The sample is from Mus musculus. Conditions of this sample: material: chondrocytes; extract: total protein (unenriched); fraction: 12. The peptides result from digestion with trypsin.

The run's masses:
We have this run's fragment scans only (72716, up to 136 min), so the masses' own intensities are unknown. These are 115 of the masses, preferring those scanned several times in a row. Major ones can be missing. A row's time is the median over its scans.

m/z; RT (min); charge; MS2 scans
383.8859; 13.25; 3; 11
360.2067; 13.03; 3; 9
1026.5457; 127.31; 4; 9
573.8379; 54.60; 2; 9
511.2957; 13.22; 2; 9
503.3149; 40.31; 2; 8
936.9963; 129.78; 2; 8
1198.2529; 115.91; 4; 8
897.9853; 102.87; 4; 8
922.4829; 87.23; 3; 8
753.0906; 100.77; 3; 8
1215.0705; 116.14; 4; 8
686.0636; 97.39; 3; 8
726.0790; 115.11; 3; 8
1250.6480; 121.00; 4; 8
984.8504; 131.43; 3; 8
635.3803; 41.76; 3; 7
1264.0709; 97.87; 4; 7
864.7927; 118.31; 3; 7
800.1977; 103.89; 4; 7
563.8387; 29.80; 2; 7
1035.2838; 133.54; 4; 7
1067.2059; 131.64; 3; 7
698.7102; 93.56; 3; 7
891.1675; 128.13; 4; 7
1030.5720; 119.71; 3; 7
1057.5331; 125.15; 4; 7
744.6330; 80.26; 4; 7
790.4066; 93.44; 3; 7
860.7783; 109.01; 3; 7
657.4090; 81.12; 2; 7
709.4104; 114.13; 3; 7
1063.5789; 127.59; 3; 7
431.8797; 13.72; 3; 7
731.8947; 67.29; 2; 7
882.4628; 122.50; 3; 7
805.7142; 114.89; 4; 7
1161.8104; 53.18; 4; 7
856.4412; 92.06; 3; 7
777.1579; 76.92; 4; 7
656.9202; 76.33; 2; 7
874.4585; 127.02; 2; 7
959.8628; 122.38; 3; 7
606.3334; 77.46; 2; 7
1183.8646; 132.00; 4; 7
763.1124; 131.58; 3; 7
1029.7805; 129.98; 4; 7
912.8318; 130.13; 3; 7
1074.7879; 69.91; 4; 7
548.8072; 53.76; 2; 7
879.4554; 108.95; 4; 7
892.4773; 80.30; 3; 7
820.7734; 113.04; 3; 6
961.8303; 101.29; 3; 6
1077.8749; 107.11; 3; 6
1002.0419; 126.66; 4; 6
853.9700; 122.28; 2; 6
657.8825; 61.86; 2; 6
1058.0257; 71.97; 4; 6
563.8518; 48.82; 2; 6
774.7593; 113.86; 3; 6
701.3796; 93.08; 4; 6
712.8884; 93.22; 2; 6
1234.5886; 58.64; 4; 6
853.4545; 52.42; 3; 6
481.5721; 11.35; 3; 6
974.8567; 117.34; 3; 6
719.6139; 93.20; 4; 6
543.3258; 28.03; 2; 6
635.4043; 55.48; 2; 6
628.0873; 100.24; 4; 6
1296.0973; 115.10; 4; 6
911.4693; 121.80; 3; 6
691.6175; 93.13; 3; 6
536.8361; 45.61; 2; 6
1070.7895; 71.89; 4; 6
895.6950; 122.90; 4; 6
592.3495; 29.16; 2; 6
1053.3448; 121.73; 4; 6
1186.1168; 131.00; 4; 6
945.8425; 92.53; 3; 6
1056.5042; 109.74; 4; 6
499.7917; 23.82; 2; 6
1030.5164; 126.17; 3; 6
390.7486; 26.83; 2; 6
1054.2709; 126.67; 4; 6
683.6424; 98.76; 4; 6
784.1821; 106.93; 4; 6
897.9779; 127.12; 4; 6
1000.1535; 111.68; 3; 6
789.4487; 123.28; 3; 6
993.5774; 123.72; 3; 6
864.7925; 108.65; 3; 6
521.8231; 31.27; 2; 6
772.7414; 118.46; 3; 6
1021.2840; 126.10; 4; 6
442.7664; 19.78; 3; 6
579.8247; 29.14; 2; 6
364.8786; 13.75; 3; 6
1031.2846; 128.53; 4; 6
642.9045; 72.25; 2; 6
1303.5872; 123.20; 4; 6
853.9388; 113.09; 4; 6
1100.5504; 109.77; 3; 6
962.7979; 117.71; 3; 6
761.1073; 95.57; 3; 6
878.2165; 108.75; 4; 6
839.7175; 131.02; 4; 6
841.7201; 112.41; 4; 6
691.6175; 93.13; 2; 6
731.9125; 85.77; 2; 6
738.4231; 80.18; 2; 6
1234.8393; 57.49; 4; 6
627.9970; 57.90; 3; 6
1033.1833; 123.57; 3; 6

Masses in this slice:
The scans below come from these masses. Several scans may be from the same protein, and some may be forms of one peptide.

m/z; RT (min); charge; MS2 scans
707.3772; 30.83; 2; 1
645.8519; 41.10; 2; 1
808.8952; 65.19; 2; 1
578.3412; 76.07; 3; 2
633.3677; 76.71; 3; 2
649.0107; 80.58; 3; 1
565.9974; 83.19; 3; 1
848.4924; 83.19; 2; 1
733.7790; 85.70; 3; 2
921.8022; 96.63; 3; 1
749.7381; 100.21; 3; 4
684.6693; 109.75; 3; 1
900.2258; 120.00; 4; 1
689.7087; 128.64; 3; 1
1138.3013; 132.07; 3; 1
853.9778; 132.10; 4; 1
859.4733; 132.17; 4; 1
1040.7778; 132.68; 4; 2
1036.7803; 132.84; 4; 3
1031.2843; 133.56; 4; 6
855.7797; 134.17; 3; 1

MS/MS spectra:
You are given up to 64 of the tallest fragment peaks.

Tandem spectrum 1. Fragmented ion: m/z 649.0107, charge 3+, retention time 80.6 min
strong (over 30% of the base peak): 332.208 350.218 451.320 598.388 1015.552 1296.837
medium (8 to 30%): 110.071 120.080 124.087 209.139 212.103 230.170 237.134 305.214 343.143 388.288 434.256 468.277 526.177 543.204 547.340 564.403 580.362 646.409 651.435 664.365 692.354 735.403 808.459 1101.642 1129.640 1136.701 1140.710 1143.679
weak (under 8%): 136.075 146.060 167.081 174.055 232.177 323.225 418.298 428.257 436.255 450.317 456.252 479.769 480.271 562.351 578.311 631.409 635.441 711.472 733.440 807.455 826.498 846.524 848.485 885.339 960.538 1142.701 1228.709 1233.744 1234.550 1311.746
Peak labels: 451.320 is y1, 598.388 is y2, 332.208 is b3-H2O, 350.218 is b3, 237.134 is b2, 305.214 is cleaved tag, 110.071 is H immonium, 692.354 is b6, 209.139 is a2, 120.080 is F immonium, 343.143 is PMN internal, 543.204 is PNTDD internal, 578.311 is b5, 711.472 is y3, 1234.550 is b11, 826.498 is y4
Best hit: HVIPMNPNTDDLFK[TMTpro] (very strong)
Protein: Plastin-3 (Pls3, Q99K51)

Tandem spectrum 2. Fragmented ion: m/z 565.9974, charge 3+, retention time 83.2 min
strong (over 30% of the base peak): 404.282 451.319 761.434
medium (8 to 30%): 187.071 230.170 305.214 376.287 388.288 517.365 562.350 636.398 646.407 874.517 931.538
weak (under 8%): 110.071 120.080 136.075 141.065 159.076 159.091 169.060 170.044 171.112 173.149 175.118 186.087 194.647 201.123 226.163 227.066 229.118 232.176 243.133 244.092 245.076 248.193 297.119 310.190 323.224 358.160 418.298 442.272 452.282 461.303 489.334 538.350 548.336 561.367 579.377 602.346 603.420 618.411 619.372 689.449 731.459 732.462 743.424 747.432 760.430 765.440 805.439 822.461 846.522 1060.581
Peak labels: 761.434 is b4, 451.319 is y1, 404.282 is b1, 636.398 is y3, 517.365 is b2, 562.350 is y2-NH3, 305.214 is cleaved tag, 646.407 is b3, 931.538 is b6, 874.517 is b5, 376.287 is a1, 187.071 is GE internal, 579.377 is y2, 822.461 is y5, 743.424 is b4-H2O, 561.367 is y2-H2O, 619.372 is y3-NH3, 186.087 is GQ internal, 169.060 is GE-H2O internal, 159.076 is GE-CO internal, 358.160 is LED internal, 846.522 is a5, 765.440 is y4, 227.066 is ED-H2O internal, 201.123 is DL-CO internal, 226.163 is y1++, 245.076 is ED internal, 310.190 is y3-NH3++, 1060.581 is b7, 618.411 is a3, 229.118 is DL internal, 244.092 is GEG internal, 243.133 is LE internal, 171.112 is LG internal, 747.432 is y4-H2O, 805.439 is y5-NH3
Best hit: [TMTpro]-VLEDLGEGQK[TMTpro] (very strong)
Protein: Plastin-3 (Pls3, Q99K51)

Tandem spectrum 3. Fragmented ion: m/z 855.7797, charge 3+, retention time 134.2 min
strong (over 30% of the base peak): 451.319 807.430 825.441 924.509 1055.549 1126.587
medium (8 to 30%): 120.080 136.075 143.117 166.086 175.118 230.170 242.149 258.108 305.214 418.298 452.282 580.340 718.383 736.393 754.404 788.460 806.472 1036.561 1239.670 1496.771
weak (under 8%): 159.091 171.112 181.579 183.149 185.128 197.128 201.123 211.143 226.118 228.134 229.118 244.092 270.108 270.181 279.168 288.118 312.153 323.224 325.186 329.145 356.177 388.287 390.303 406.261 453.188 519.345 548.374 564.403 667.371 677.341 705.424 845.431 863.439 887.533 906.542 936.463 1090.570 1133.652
Peak labels: 924.509 is b6, 825.441 is b5, 1126.587 is b8, 1055.549 is b7, 807.430 is b5-H2O, 120.080 is F immonium, 736.393 is b4-H2O, 1239.670 is b9, 136.075 is Y immonium, 305.214 is cleaved tag, 1496.771 is b11, 754.404 is b4, 452.282 is b1, 143.117 is AV-CO internal, 258.108 is QE internal, 166.086 is y1, 580.340 is b2, 242.149 is LQ internal, 288.118 is EAS internal, 329.145 is QEA internal, 279.168 is y2, 270.108 is EAS-H2O internal, 171.112 is AV internal, 270.181 is LVG internal, 185.128 is AL internal, 667.371 is b3
Best hit: [TMTpro]-FQSSAVMALQEASEAYLVGLF (very strong)
Protein: Histone H3.2 (H3c2, P84228)

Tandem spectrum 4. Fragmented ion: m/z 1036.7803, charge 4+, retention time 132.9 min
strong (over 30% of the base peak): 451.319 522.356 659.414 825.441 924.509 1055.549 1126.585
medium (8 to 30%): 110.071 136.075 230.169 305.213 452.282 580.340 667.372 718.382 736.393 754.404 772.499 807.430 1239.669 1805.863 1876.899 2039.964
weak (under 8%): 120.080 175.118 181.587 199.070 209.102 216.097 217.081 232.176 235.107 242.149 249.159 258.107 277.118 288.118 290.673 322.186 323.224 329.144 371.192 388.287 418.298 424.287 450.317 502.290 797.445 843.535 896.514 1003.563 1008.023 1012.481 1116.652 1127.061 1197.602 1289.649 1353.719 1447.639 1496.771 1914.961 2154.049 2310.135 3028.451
Peak labels: nothing assigned
Best hit: not identified

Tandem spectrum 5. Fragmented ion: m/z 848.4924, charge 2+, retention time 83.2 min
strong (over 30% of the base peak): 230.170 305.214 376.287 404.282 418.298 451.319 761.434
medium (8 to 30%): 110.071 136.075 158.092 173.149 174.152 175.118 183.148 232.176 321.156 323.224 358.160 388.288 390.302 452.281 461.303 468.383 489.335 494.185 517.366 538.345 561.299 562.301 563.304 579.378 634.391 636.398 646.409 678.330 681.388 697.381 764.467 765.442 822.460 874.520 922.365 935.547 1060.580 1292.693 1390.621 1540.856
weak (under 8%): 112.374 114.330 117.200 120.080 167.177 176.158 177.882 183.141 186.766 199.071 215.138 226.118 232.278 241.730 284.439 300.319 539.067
Same neutral mass as scan 2, at another charge and at about the same time. Recurring here: scan 2's b4, b5, b7, y1, y2, y3, y4 and y5.
Peak labels: 305.214 is cleaved tag, 404.282 is b1, 761.434 is b4, 376.287 is a1, 451.319 is y1, 636.398 is y3, 517.366 is b2, 646.409 is b3, 822.460 is y5, 579.378 is y2, 935.547 is y6, 1060.580 is b7, 874.520 is b5, 358.160 is LED internal, 1292.693 is y9, 765.442 is y4
Best hit: [TMTpro]-VLEDLGEGQK[TMTpro] (very strong)
Protein: Plastin-3 (Pls3, Q99K51)

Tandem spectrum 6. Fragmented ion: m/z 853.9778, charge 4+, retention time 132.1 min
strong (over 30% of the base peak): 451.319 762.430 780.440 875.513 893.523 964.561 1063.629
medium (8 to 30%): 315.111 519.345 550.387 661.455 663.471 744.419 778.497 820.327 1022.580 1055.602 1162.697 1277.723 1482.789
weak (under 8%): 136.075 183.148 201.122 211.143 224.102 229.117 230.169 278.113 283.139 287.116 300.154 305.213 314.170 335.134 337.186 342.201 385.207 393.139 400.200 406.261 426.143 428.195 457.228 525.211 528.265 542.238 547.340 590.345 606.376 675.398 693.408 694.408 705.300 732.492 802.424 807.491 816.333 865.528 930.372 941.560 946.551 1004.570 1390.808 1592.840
Peak labels: 964.561 is b7, 451.319 is y1, 1063.629 is b8, 893.523 is b6, 875.513 is b6-H2O, 762.430 is b5-H2O, 780.440 is b5, 550.387 is y2, 1162.697 is b9, 778.497 is y4, 663.471 is y3, 1482.789 is y10, 1277.723 is b10, 315.111 is PGC[Carbamidomethyl] internal, 1055.602 is y6, 519.345 is b2, 606.376 is b3, 941.560 is y5, 300.154 is IDA internal, 705.300 is PGC[Carbamidomethyl]INY internal, 428.195 is PGC[Carbamidomethyl]I internal, 542.238 is PGC[Carbamidomethyl]IN internal, 1390.808 is b11, 229.117 is DL internal, 314.170 is VVD internal, 675.398 is b4-H2O, 693.408 is b4, 305.213 is cleaved tag, 406.261 is b1, 1592.840 is y11-H2O, 865.528 is a6, 201.122 is IS internal, 946.551 is b7-H2O, 342.201 is DLI internal, 136.075 is Y immonium, 385.207 is AVVD internal, 393.139 is NYD internal, 278.113 is NY internal, 283.139 is QPG internal, 457.228 is DLID internal
Best hit: [TMTpro]-TISSSLAVVDLIDAIQPGC[Carbamidomethyl]INYDLVK[TMTpro] (very strong)
Protein: Plastin-3 (Pls3, Q99K51)
Probable second peptide in the scan: [TMTpro]-EIFLSQPILLELEAPLK[TMTpro] (3+, m/z 854.52): 547.340 is b2, 661.455 is y3, 694.408 is b3, 732.492 is y4, 807.491 is b4, 1022.580 is b6

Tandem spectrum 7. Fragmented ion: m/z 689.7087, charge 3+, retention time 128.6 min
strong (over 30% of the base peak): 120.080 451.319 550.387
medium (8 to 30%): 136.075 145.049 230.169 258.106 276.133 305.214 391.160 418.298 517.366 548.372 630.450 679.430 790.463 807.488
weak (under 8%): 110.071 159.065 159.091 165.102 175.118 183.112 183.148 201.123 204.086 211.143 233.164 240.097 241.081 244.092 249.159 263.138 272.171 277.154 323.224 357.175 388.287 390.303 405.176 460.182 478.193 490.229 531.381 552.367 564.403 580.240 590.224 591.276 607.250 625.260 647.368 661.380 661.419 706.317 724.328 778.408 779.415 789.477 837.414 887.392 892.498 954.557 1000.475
Peak labels: 451.319 is y1, 120.080 is F immonium, 550.387 is y2, 679.430 is y3, 136.075 is Y immonium, 276.133 is FQ internal, 391.160 is FNE internal, 305.214 is cleaved tag, 790.463 is y4-NH3, 258.106 is QE internal, 807.488 is y4, 244.092 is NE internal, 789.477 is y4-H2O, 249.159 is YI-CO internal, 954.557 is y5, 661.419 is y3-H2O, 201.123 is b2, 1000.475 is b8, 263.138 is VY internal, 405.176 is FQE internal, 478.193 is SFNE internal, 183.112 is b2-H2O, 837.414 is b7, 591.276 is b5, 490.229 is NEFV internal, 277.154 is YI internal, 240.097 is QE-H2O internal, 357.175 is QEV internal
Best hit: ISFNEFVYIFQEVK[TMTpro] (very strong)
Protein: Plastin-3 (Pls3, Q99K51)

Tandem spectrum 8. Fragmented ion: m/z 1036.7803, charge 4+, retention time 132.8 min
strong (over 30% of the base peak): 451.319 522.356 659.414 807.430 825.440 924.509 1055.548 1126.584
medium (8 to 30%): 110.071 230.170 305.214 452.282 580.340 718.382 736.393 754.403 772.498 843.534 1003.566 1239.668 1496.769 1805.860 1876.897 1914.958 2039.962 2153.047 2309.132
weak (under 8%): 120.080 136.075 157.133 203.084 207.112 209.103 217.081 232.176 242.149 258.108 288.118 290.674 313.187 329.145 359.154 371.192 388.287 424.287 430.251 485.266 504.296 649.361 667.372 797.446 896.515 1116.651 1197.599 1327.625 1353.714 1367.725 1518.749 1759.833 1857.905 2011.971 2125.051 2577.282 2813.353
Relative to scan 3, this peptide measures about 1578.77 Da heavier. Shared peaks include scan 3's b2, b3, b4, b5, b6, b7, b8 and b9.
Peak labels: 924.509 is b6, 825.440 is b5, 659.414 is y3, 522.356 is y2, 1126.584 is b8, 1055.548 is b7, 451.319 is y1, 807.430 is b5-H2O, 2039.962 is b16, 736.393 is b4-H2O, 1876.897 is b15, 1239.668 is b9, 754.403 is b4, 452.282 is b1, 1805.860 is b14, 580.340 is b2, 110.071 is H immonium, 305.214 is cleaved tag, 1003.566 is y6, 2309.132 is b19, 2153.047 is b17, 772.498 is y4, 843.534 is y5, 136.075 is Y immonium, 667.372 is b3, 120.080 is F immonium, 797.446 is a5, 424.287 is a1, 242.149 is LQ internal, 209.103 is HA internal, 2011.971 is a16, 896.515 is a6, 1518.749 is b11, 2813.353 is b23, 203.084 is MA internal, 359.154 is ASEA internal, 288.118 is ASE internal, 1367.725 is b10, 217.081 is SE internal, 2125.051 is a17, 649.361 is b3-H2O, 1116.651 is y7, 313.187 is ALQ internal
Best hit: [TMTpro]-FQSSAVMALQEASEAYLVGLFEDTNLC[Carbamidomethyl]AIHAK[TMTpro], carrying a sodium ion in place of a proton (+21.982 Da) at an undetermined site (strong)
Protein: Histone H3.2 (H3c2, P84228)

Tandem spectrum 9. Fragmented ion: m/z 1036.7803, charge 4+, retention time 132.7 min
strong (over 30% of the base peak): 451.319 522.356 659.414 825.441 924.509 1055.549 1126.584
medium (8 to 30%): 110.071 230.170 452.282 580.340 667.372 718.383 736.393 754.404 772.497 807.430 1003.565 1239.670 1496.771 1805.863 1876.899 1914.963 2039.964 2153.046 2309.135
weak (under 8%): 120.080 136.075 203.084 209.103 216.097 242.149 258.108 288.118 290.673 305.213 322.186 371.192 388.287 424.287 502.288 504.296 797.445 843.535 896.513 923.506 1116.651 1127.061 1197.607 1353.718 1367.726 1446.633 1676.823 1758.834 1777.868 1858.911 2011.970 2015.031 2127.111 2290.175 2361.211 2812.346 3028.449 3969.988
Peak labels: nothing assigned
Best hit: unknown

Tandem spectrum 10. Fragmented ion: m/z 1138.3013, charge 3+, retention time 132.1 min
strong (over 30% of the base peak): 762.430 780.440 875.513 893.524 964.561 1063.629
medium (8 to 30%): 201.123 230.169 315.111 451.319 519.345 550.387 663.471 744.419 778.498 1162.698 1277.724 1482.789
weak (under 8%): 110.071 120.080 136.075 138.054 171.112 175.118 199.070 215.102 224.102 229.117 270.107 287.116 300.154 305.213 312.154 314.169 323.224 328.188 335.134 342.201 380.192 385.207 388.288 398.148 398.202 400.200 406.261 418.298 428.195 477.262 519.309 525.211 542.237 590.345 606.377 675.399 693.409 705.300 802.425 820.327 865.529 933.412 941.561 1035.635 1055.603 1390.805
Same neutral mass as scan 6, in a different charge state and at about the same time. Shared peaks include scan 6's b11, y1, y2, y3, y4, y5, y6 and y10.
Peak labels: 964.561 is b7, 893.524 is b6, 875.513 is b6-H2O, 762.430 is b5-H2O, 1063.629 is b8, 780.440 is b5, 451.319 is y1, 1277.724 is b10, 550.387 is y2, 519.345 is b2, 663.471 is y3, 315.111 is PGC[Carbamidomethyl] internal, 1482.789 is y10, 778.498 is y4, 1162.698 is b9, 201.123 is IS internal, 305.213 is cleaved tag, 606.377 is b3, 406.261 is b1, 693.409 is b4, 1055.603 is y6, 314.169 is VVD internal, 675.399 is b4-H2O, 229.117 is DL internal, 941.561 is y5, 328.188 is VDL internal, 705.300 is PGC[Carbamidomethyl]INY internal, 865.529 is a6, 385.207 is AVVD internal, 342.201 is DLI internal, 428.195 is PGC[Carbamidomethyl]I internal, 300.154 is IDA internal, 1390.805 is b11, 542.237 is PGC[Carbamidomethyl]IN internal, 136.075 is Y immonium, 1035.635 is a8, 171.112 is AV internal, 215.102 is VD internal
Best hit: [TMTpro]-TISSSLAVVDLIDAIQPGC[Carbamidomethyl]INYDLVK[TMTpro] (very strong)
Protein: Plastin-3 (Pls3, Q99K51)

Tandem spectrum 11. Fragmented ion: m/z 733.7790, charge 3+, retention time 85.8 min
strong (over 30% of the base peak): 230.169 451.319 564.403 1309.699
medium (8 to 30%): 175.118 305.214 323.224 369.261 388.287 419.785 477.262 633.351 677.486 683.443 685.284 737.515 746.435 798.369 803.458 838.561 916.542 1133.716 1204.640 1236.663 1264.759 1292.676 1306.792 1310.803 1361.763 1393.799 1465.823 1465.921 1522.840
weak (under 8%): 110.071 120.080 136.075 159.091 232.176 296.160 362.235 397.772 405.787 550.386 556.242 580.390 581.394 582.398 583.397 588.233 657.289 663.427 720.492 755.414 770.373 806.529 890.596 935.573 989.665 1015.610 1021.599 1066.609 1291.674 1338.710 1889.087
Peak labels: 451.319 is y1, 564.403 is y2, 1522.840 is b8, 305.214 is cleaved tag, 1361.763 is y9, 737.515 is b1, 685.284 is PPTMEE internal, 1393.799 is b7, 419.785 is b2++, 838.561 is b2, 1133.716 is b5, 369.261 is b1++, 677.486 is y3, 1264.759 is b6, 806.529 is y4, 556.242 is PPTME internal, 1066.609 is y6, 588.233 is PTMEE internal, 935.573 is y5, 296.160 is TPP internal
Best hit: [TMTpro]-K[TMTpro]TPPTMEEILK[TMTpro] (very strong)
Protein: NADH dehydrogenase [ubiquinone] 1 alpha subcomplex assembly factor 2 (Ndufaf2, Q59J78)

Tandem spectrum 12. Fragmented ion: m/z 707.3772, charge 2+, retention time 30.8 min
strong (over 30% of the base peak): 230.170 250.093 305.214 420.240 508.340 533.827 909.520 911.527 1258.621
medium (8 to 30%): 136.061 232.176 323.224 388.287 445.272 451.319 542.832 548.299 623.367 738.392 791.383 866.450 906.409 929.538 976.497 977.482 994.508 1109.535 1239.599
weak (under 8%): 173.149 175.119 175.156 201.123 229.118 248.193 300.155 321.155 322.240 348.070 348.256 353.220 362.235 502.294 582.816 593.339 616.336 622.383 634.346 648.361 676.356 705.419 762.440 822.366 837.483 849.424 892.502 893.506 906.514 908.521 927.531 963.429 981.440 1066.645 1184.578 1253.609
Peak labels: 420.240 is b1, 508.340 is y2, 305.214 is cleaved tag, 994.508 is y6, 906.409 is b5, 623.367 is y3, 451.319 is y1, 548.299 is b2, 977.482 is y6-NH3, 791.383 is b4, 738.392 is y4, 866.450 is y5, 976.497 is y6-H2O, 676.356 is b3, 849.424 is y5-NH3, 648.361 is a3, 963.429 is b6
Best hit: [TMTpro]-N[Deamidated]QQDDGK[TMTpro] (very strong)
Protein: Heterogeneous nuclear ribonucleoprotein D-like (Hnrnpdl, Q9Z130)

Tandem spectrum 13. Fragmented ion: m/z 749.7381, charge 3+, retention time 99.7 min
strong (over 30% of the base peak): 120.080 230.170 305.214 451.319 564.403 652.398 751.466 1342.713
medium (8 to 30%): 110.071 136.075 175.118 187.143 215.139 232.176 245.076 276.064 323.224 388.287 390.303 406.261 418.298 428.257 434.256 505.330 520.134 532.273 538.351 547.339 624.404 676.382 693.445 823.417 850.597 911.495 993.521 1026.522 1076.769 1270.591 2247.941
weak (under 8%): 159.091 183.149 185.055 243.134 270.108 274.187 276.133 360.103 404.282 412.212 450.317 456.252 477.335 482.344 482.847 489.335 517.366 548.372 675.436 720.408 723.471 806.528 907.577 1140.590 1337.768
Peak labels: 451.319 is y1, 751.466 is y4, 120.080 is F immonium, 305.214 is cleaved tag, 538.351 is y2, 823.417 is b4, 406.261 is a1, 676.382 is b3, 547.339 is b2, 434.256 is b1, 993.521 is b6, 1140.590 is b7
Best hit: [TMTpro]-ELEM[Oxidation]IGFIENNVSK[TMTpro] (strong)
Protein: Pachytene checkpoint protein 2 homolog (Trip13, Q3UA06)

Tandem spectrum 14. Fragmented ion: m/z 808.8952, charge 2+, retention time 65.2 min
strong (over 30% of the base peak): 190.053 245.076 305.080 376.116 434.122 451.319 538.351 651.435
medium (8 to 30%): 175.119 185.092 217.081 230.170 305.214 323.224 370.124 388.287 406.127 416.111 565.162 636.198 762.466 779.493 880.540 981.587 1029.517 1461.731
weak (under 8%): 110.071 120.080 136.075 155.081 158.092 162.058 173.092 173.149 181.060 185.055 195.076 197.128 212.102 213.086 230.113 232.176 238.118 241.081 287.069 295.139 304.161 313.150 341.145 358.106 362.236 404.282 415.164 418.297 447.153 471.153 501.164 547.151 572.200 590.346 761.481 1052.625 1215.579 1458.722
Peak labels: 434.122 is b3, 538.351 is y2, 190.053 is b1, 245.076 is DE internal, 305.080 is b2, 651.435 is y3, 451.319 is y1, 376.116 is DEM internal, 565.162 is b4, 305.214 is cleaved tag, 370.124 is b3-CH4SO, 880.540 is y5, 406.127 is a3, 981.587 is y6, 779.493 is y4, 762.466 is y4-NH3, 416.111 is b3-H2O, 217.081 is DE-CO internal, 636.198 is b5, 241.081 is b2-CH4SO, 162.058 is a1, 230.113 is TQ internal, 761.481 is y4-H2O, 358.106 is DEM-H2O internal, 155.081 is AT-H2O internal, 447.153 is DEMA internal, 287.069 is b2-H2O, 1052.625 is y7, 572.200 is b5-CH4SO, 173.092 is AT internal, 212.102 is TQ-H2O internal, 547.151 is b4-H2O, 501.164 is b4-CH4SO
Best hit: [Acetyl]-M[Oxidation]DEMATTQISK[TMTpro] (very strong)
Protein: Plastin-3 (Pls3, Q99K51)

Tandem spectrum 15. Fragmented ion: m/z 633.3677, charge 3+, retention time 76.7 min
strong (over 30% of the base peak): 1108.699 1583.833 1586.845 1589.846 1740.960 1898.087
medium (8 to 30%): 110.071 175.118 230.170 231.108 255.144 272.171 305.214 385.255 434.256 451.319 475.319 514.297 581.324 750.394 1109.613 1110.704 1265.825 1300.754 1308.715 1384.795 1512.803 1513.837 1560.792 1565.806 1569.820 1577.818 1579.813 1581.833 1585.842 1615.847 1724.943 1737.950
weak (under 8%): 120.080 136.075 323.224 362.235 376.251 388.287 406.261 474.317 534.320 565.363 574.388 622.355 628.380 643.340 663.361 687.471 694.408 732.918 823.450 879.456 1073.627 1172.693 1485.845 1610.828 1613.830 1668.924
Peak labels: 1898.087 is prec, 514.297 is y4, 385.255 is y3, 272.171 is y2, 305.214 is cleaved tag, 175.118 is y1, 1513.837 is b7, 434.256 is b1, 255.144 is y2-NH3, 1384.795 is b6, 581.324 is b2, 694.408 is b3, 823.450 is b4, 732.918 is y9++, 406.261 is a1, 1485.845 is a7, 643.340 is y5, 120.080 is F immonium, 628.380 is b5++
Best hit: [TMTpro]-EFLEK[TMTpro]EELPR (very strong)
Protein: Sorting nexin-1 (Snx1, Q9WV80)

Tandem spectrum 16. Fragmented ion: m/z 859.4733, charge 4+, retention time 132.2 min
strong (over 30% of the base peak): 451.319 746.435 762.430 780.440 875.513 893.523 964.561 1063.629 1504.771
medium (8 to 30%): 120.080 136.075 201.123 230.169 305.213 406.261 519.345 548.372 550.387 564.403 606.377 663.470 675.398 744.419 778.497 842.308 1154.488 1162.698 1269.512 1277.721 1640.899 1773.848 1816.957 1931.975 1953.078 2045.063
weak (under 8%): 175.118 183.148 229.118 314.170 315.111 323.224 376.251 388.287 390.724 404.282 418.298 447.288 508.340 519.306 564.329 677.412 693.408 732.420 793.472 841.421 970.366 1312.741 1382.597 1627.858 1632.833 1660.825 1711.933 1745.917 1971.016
Against scan 6, this peptide measures about 21.98 Da heavier. Recurring here: scan 6's b7, b8, b9, b10, y1, y2, y3 and y4.
Peak labels: 964.561 is b7, 451.319 is y1, 762.430 is b5-H2O, 780.440 is b5, 893.523 is b6, 875.513 is b6-H2O, 1063.629 is b8, 550.387 is y2, 305.213 is cleaved tag, 606.377 is b3, 519.345 is b2, 1931.975 is y14, 1277.721 is b10, 1953.078 is b16, 1640.899 is b13, 136.075 is Y immonium, 675.398 is b4-H2O, 1162.698 is b9, 663.470 is y3, 778.497 is y4, 201.123 is IS internal, 2045.063 is y15, 406.261 is b1, 693.408 is b4, 229.118 is DL internal, 314.170 is VVD internal, 1711.933 is b14, 315.111 is PGC[Carbamidomethyl] internal
Best hit: [TMTpro]-TISSSLAVVDLIDAIQPGC[Carbamidomethyl]INYDLVK[TMTpro] and a sodium ion in place of a proton (+21.982 Da), position not fixed by the fragments (strong)
Protein: Plastin-3 (Pls3, Q99K51)

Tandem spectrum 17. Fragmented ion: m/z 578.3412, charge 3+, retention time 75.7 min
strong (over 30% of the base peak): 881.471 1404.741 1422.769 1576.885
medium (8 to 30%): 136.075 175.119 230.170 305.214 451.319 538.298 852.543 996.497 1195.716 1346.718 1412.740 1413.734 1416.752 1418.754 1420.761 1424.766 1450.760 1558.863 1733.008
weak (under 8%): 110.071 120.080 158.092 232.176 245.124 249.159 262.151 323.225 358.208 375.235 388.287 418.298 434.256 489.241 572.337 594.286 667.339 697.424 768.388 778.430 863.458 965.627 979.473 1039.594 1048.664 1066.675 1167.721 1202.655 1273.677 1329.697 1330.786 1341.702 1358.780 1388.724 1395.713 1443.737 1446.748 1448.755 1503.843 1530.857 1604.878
Peak labels: 881.471 is y7, 1733.008 is prec, 1195.716 is b5, 538.298 is y4, 175.119 is y1, 136.075 is Y immonium, 996.497 is y8, 852.543 is b2, 305.214 is cleaved tag, 1358.780 is b6, 768.388 is y6, 158.092 is y1-NH3, 1330.786 is a6, 245.124 is y2-NH3, 1167.721 is a5, 965.627 is b3, 667.339 is y5, 262.151 is y2, 1066.675 is b4, 979.473 is y8-NH3, 375.235 is y3, 1048.664 is b4-H2O, 358.208 is y3-NH3, 572.337 is prec-H2O+++, 863.458 is y7-H2O
Best hit: [TMTpro]-K[TMTpro]DLTEYLSR (very strong)
Protein: Heterogeneous nuclear ribonucleoprotein D-like (Hnrnpdl, Q9Z130)

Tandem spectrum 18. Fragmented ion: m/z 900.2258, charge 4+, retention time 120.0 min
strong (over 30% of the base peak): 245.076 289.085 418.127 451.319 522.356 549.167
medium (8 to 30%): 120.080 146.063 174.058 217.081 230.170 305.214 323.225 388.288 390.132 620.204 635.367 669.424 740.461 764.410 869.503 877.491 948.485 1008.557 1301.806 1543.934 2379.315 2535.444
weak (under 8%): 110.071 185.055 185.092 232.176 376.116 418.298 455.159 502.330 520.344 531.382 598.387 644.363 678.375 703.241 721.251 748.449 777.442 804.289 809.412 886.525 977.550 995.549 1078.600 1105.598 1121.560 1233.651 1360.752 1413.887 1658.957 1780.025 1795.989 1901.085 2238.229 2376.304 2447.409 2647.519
Peak labels: 418.127 is b3, 245.076 is DE internal, 289.085 is b2, 549.167 is b4, 451.319 is y1, 522.356 is y2, 669.424 is y3, 305.214 is cleaved tag, 174.058 is b1, 620.204 is b5, 120.080 is F immonium, 740.461 is y4, 869.503 is y5, 2535.444 is y14, 1301.806 is y6, 1543.934 is y8, 764.410 is SK[TMTpro]DE internal, 635.367 is SK[TMTpro]D internal, 146.063 is a1, 217.081 is DE-CO internal, 1008.557 is y12++, 390.132 is a3, 703.241 is b6-H2O, 748.449 is ISK[TMTpro]D internal, 376.116 is DEM internal, 1658.957 is y9, 502.330 is SK[TMTpro]-H2O internal, 804.289 is b7-H2O, 520.344 is SK[TMTpro] internal, 1901.085 is y11, 721.251 is b6, 886.525 is y10++
Best hit: [Acetyl]-MDEMATTQISK[TMTpro]DELDELK[TMTpro]EAFAK[TMTpro] (very strong)
Protein: Plastin-3 (Pls3, Q99K51)

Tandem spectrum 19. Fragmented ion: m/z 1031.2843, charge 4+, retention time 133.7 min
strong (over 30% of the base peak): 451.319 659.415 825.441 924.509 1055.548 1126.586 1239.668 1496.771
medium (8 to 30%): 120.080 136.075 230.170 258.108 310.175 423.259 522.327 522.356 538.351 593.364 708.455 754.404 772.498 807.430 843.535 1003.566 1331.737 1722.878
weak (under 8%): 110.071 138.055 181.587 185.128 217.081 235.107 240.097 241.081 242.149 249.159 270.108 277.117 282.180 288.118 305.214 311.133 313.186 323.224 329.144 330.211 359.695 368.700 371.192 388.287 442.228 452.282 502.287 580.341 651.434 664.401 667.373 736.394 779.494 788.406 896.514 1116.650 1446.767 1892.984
Compared with scan 8, the neutral mass is about 21.98 Da lighter. Shared peaks include scan 8's b9, y1, y2, y3, y4, y5, y6 and y7. Moved by the same mass: that scan's b11 to 1496.771.
Peak labels: 924.509 is b6, 1126.586 is b8, 1055.548 is b7, 825.441 is b5, 1239.668 is b9, 659.415 is y3, 1496.771 is b11, 451.319 is y1, 522.356 is y2, 807.430 is b5-H2O, 772.498 is y4, 1003.566 is y6, 120.080 is F immonium, 754.404 is b4, 843.535 is y5, 1722.878 is y12, 1331.737 is y9, 136.075 is Y immonium, 258.108 is QE internal, 242.149 is LQ internal, 1892.984 is y14, 452.282 is b1, 288.118 is EAS internal, 305.214 is cleaved tag, 580.341 is b2, 1446.767 is y10, 329.144 is QEA internal, 667.373 is b3, 235.107 is AY internal, 371.192 is LQE internal, 1116.650 is y7, 736.394 is b4-H2O, 277.117 is FE internal, 270.108 is EAS-H2O internal, 896.514 is a6, 217.081 is SE internal, 110.071 is H immonium, 311.133 is QEA-H2O internal, 313.186 is ALQ internal, 788.406 is y11++, 185.128 is AL internal, 240.097 is QE-H2O internal, 502.287 is y6++, 330.211 is y3++, 442.228 is ALQE internal
Best hit: [TMTpro]-FQSSAVMALQEASEAYLVGLFEDTNLC[Carbamidomethyl]AIHAK[TMTpro] (very strong)
Protein: Histone H3.2 (H3c2, P84228)

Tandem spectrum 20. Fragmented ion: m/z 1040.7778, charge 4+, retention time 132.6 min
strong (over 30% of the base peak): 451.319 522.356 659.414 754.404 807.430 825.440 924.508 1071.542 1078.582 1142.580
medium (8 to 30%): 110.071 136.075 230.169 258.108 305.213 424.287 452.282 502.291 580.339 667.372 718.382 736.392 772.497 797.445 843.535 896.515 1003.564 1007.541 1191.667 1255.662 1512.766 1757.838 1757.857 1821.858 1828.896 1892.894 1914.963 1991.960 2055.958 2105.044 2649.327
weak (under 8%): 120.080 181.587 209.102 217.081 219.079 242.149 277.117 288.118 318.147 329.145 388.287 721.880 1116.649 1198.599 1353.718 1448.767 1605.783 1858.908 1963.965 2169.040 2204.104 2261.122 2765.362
Peak labels: nothing assigned
Best hit: unknown

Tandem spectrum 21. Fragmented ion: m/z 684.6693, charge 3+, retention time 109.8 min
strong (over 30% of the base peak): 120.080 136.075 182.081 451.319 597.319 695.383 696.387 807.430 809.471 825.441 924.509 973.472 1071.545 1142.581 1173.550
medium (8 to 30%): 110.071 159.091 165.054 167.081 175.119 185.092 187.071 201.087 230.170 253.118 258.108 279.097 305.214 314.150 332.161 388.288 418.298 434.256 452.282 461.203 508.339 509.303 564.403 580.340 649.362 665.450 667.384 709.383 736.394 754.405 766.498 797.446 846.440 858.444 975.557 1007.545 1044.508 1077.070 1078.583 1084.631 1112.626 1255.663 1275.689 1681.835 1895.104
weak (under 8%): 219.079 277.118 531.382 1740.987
Relative to scan 3, this peptide measures about 513.33 Da lighter. Recurring here: that scan's b1, b2, b4, b5 and b6.
Peak labels: 825.441 is b5, 924.509 is b6, 136.075 is Y immonium, 1071.545 is b7, 120.080 is F immonium, 182.081 is y1, 1142.581 is b8, 807.430 is b5-H2O, 305.214 is cleaved tag, 736.394 is b4-H2O, 754.405 is b4, 452.282 is b1, 253.118 is y2, 1078.583 is b8-CH4SO, 580.340 is b2, 649.362 is b3-H2O, 332.161 is M[Oxidation]AL internal, 797.446 is a5, 1007.545 is b7-CH4SO, 1255.663 is b9
Best hit: [TMTpro]-FQSSAVM[Oxidation]ALQEASEAY (very strong)
Protein: Histone H3.2 (H3c2, P84228)

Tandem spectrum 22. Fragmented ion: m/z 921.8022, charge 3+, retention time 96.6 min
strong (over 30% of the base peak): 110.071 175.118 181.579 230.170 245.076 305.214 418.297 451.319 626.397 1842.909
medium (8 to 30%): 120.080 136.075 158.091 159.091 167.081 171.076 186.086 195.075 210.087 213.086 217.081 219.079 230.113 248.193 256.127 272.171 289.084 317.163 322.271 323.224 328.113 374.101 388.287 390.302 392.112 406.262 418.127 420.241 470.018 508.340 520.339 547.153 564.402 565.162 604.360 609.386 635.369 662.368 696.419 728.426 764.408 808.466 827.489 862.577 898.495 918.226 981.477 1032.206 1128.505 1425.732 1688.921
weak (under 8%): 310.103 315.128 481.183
Compared with scan 18, this peptide measures about 834.49 Da lighter. The peaks in common include that scan's b2, b3 and y1.
Peak labels: 451.319 is y1, 305.214 is cleaved tag, 418.127 is b3, 289.084 is b2, 565.162 is b4, 564.402 is y2, 808.466 is y4, 547.153 is b4-H2O
Best hit: [Acetyl]-MDEM[Oxidation]ATTQISK[TMTpro]DELDELK[TMTpro] (strong)
Protein: Plastin-3 (Pls3, Q99K51)

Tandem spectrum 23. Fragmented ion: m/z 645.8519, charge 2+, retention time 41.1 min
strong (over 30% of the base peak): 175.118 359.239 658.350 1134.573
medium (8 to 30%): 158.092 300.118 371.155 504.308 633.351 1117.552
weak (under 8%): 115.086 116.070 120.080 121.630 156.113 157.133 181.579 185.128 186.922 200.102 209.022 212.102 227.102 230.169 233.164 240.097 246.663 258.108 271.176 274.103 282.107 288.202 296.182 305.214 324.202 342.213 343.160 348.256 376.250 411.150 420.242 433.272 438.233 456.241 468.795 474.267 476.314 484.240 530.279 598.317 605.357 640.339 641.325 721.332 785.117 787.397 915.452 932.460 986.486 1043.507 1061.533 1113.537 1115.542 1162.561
Peak labels: 359.239 is y3, 175.118 is y1, 658.350 is y6, 633.351 is b4, 371.155 is PSDA internal, 300.118 is PSD internal, 504.308 is b3, 158.092 is y1-NH3, 641.325 is y6-NH3, 282.107 is PSD-H2O internal, 157.133 is AI-CO internal, 484.240 is PSDAI internal, 376.250 is b1, 932.460 is b7, 915.452 is y9, 271.176 is y2-NH3, 605.357 is a4, 433.272 is b2, 305.214 is cleaved tag, 288.202 is y2, 348.256 is a1, 274.103 is SDA internal, 476.314 is a3, 342.213 is y3-NH3, 185.128 is AI internal, 787.397 is y7, 227.102 is EP internal, 240.097 is GAE-H2O internal, 640.339 is y6-H2O, 474.267 is y4, 258.108 is GAE internal
Best hit: [TMTpro]-AGAEPSDAIR (very strong)
Protein: Pachytene checkpoint protein 2 homolog (Trip13, Q3UA06)

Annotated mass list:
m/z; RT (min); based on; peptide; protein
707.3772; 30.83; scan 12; [TMTpro]-N[Deamidated]QQDDGK[TMTpro]; Hnrnpdl
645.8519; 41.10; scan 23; [TMTpro]-AGAEPSDAIR; Trip13
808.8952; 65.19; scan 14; [Acetyl]-M[Oxidation]DEMATTQISK[TMTpro]; Pls3
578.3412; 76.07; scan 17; [TMTpro]-K[TMTpro]DLTEYLSR; Hnrnpdl
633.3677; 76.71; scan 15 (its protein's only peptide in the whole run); [TMTpro]-EFLEK[TMTpro]EELPR; Snx1 (rests on one peptide)
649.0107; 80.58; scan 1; HVIPMNPNTDDLFK[TMTpro]; Pls3
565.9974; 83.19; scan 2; [TMTpro]-VLEDLGEGQK[TMTpro]; Pls3
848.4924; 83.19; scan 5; [TMTpro]-VLEDLGEGQK[TMTpro]; Pls3
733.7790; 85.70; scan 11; [TMTpro]-K[TMTpro]TPPTMEEILK[TMTpro]; Ndufaf2
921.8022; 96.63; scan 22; [Acetyl]-MDEM[Oxidation]ATTQISK[TMTpro]DELDELK[TMTpro]; Pls3
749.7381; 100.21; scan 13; [TMTpro]-ELEM[Oxidation]IGFIENNVSK[TMTpro]; Trip13
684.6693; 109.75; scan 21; [TMTpro]-FQSSAVM[Oxidation]ALQEASEAY; H3c2
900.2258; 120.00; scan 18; [Acetyl]-MDEMATTQISK[TMTpro]DELDELK[TMTpro]EAFAK[TMTpro]; Pls3
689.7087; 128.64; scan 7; ISFNEFVYIFQEVK[TMTpro]; Pls3
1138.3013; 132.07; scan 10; [TMTpro]-TISSSLAVVDLIDAIQPGC[Carbamidomethyl]INYDLVK[TMTpro]; Pls3
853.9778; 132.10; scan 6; [TMTpro]-TISSSLAVVDLIDAIQPGC[Carbamidomethyl]INYDLVK[TMTpro]; Pls3
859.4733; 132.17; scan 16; [TMTpro]-TISSSLAVVDLIDAIQPGC[Carbamidomethyl]INYDLVK[TMTpro], carrying a sodium ion in place of a proton (+21.982 Da) at an undetermined site; Pls3
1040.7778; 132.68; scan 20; not assigned; -
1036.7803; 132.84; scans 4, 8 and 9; [TMTpro]-FQSSAVMALQEASEAYLVGLFEDTNLC[Carbamidomethyl]AIHAK[TMTpro] with a sodium ion in place of a proton (+21.982 Da); the site is not settled; H3c2
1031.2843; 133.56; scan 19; [TMTpro]-FQSSAVMALQEASEAYLVGLFEDTNLC[Carbamidomethyl]AIHAK[TMTpro]; H3c2
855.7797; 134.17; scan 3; [TMTpro]-FQSSAVMALQEASEAYLVGLF; H3c2

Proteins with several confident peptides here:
- Scans 1, 2, 5, 6, 7, 10, 14, 16, 18 and 22: 7 peptides of Plastin-3 (Pls3, Q99K51). These scans cover residues 1-23, 72-85, 145-158, 509-518 and 548-573 of its 630 residues.
- Scans 3, 8, 19 and 21: 3 peptides of Histone H3.2 (H3c2, P84228). These scans cover residues 85-116 of its 136 residues.
- Scans 12 and 17: 2 peptides of Heterogeneous nuclear ribonucleoprotein D-like (Hnrnpdl, Q9Z130). These scans cover residues 24-30 and 43-51 of its 301 residues.
- Scans 13 and 23: 2 peptides of Pachytene checkpoint protein 2 homolog (Trip13, Q3UA06). These scans cover residues 266-275 and 355-368 of its 432 residues.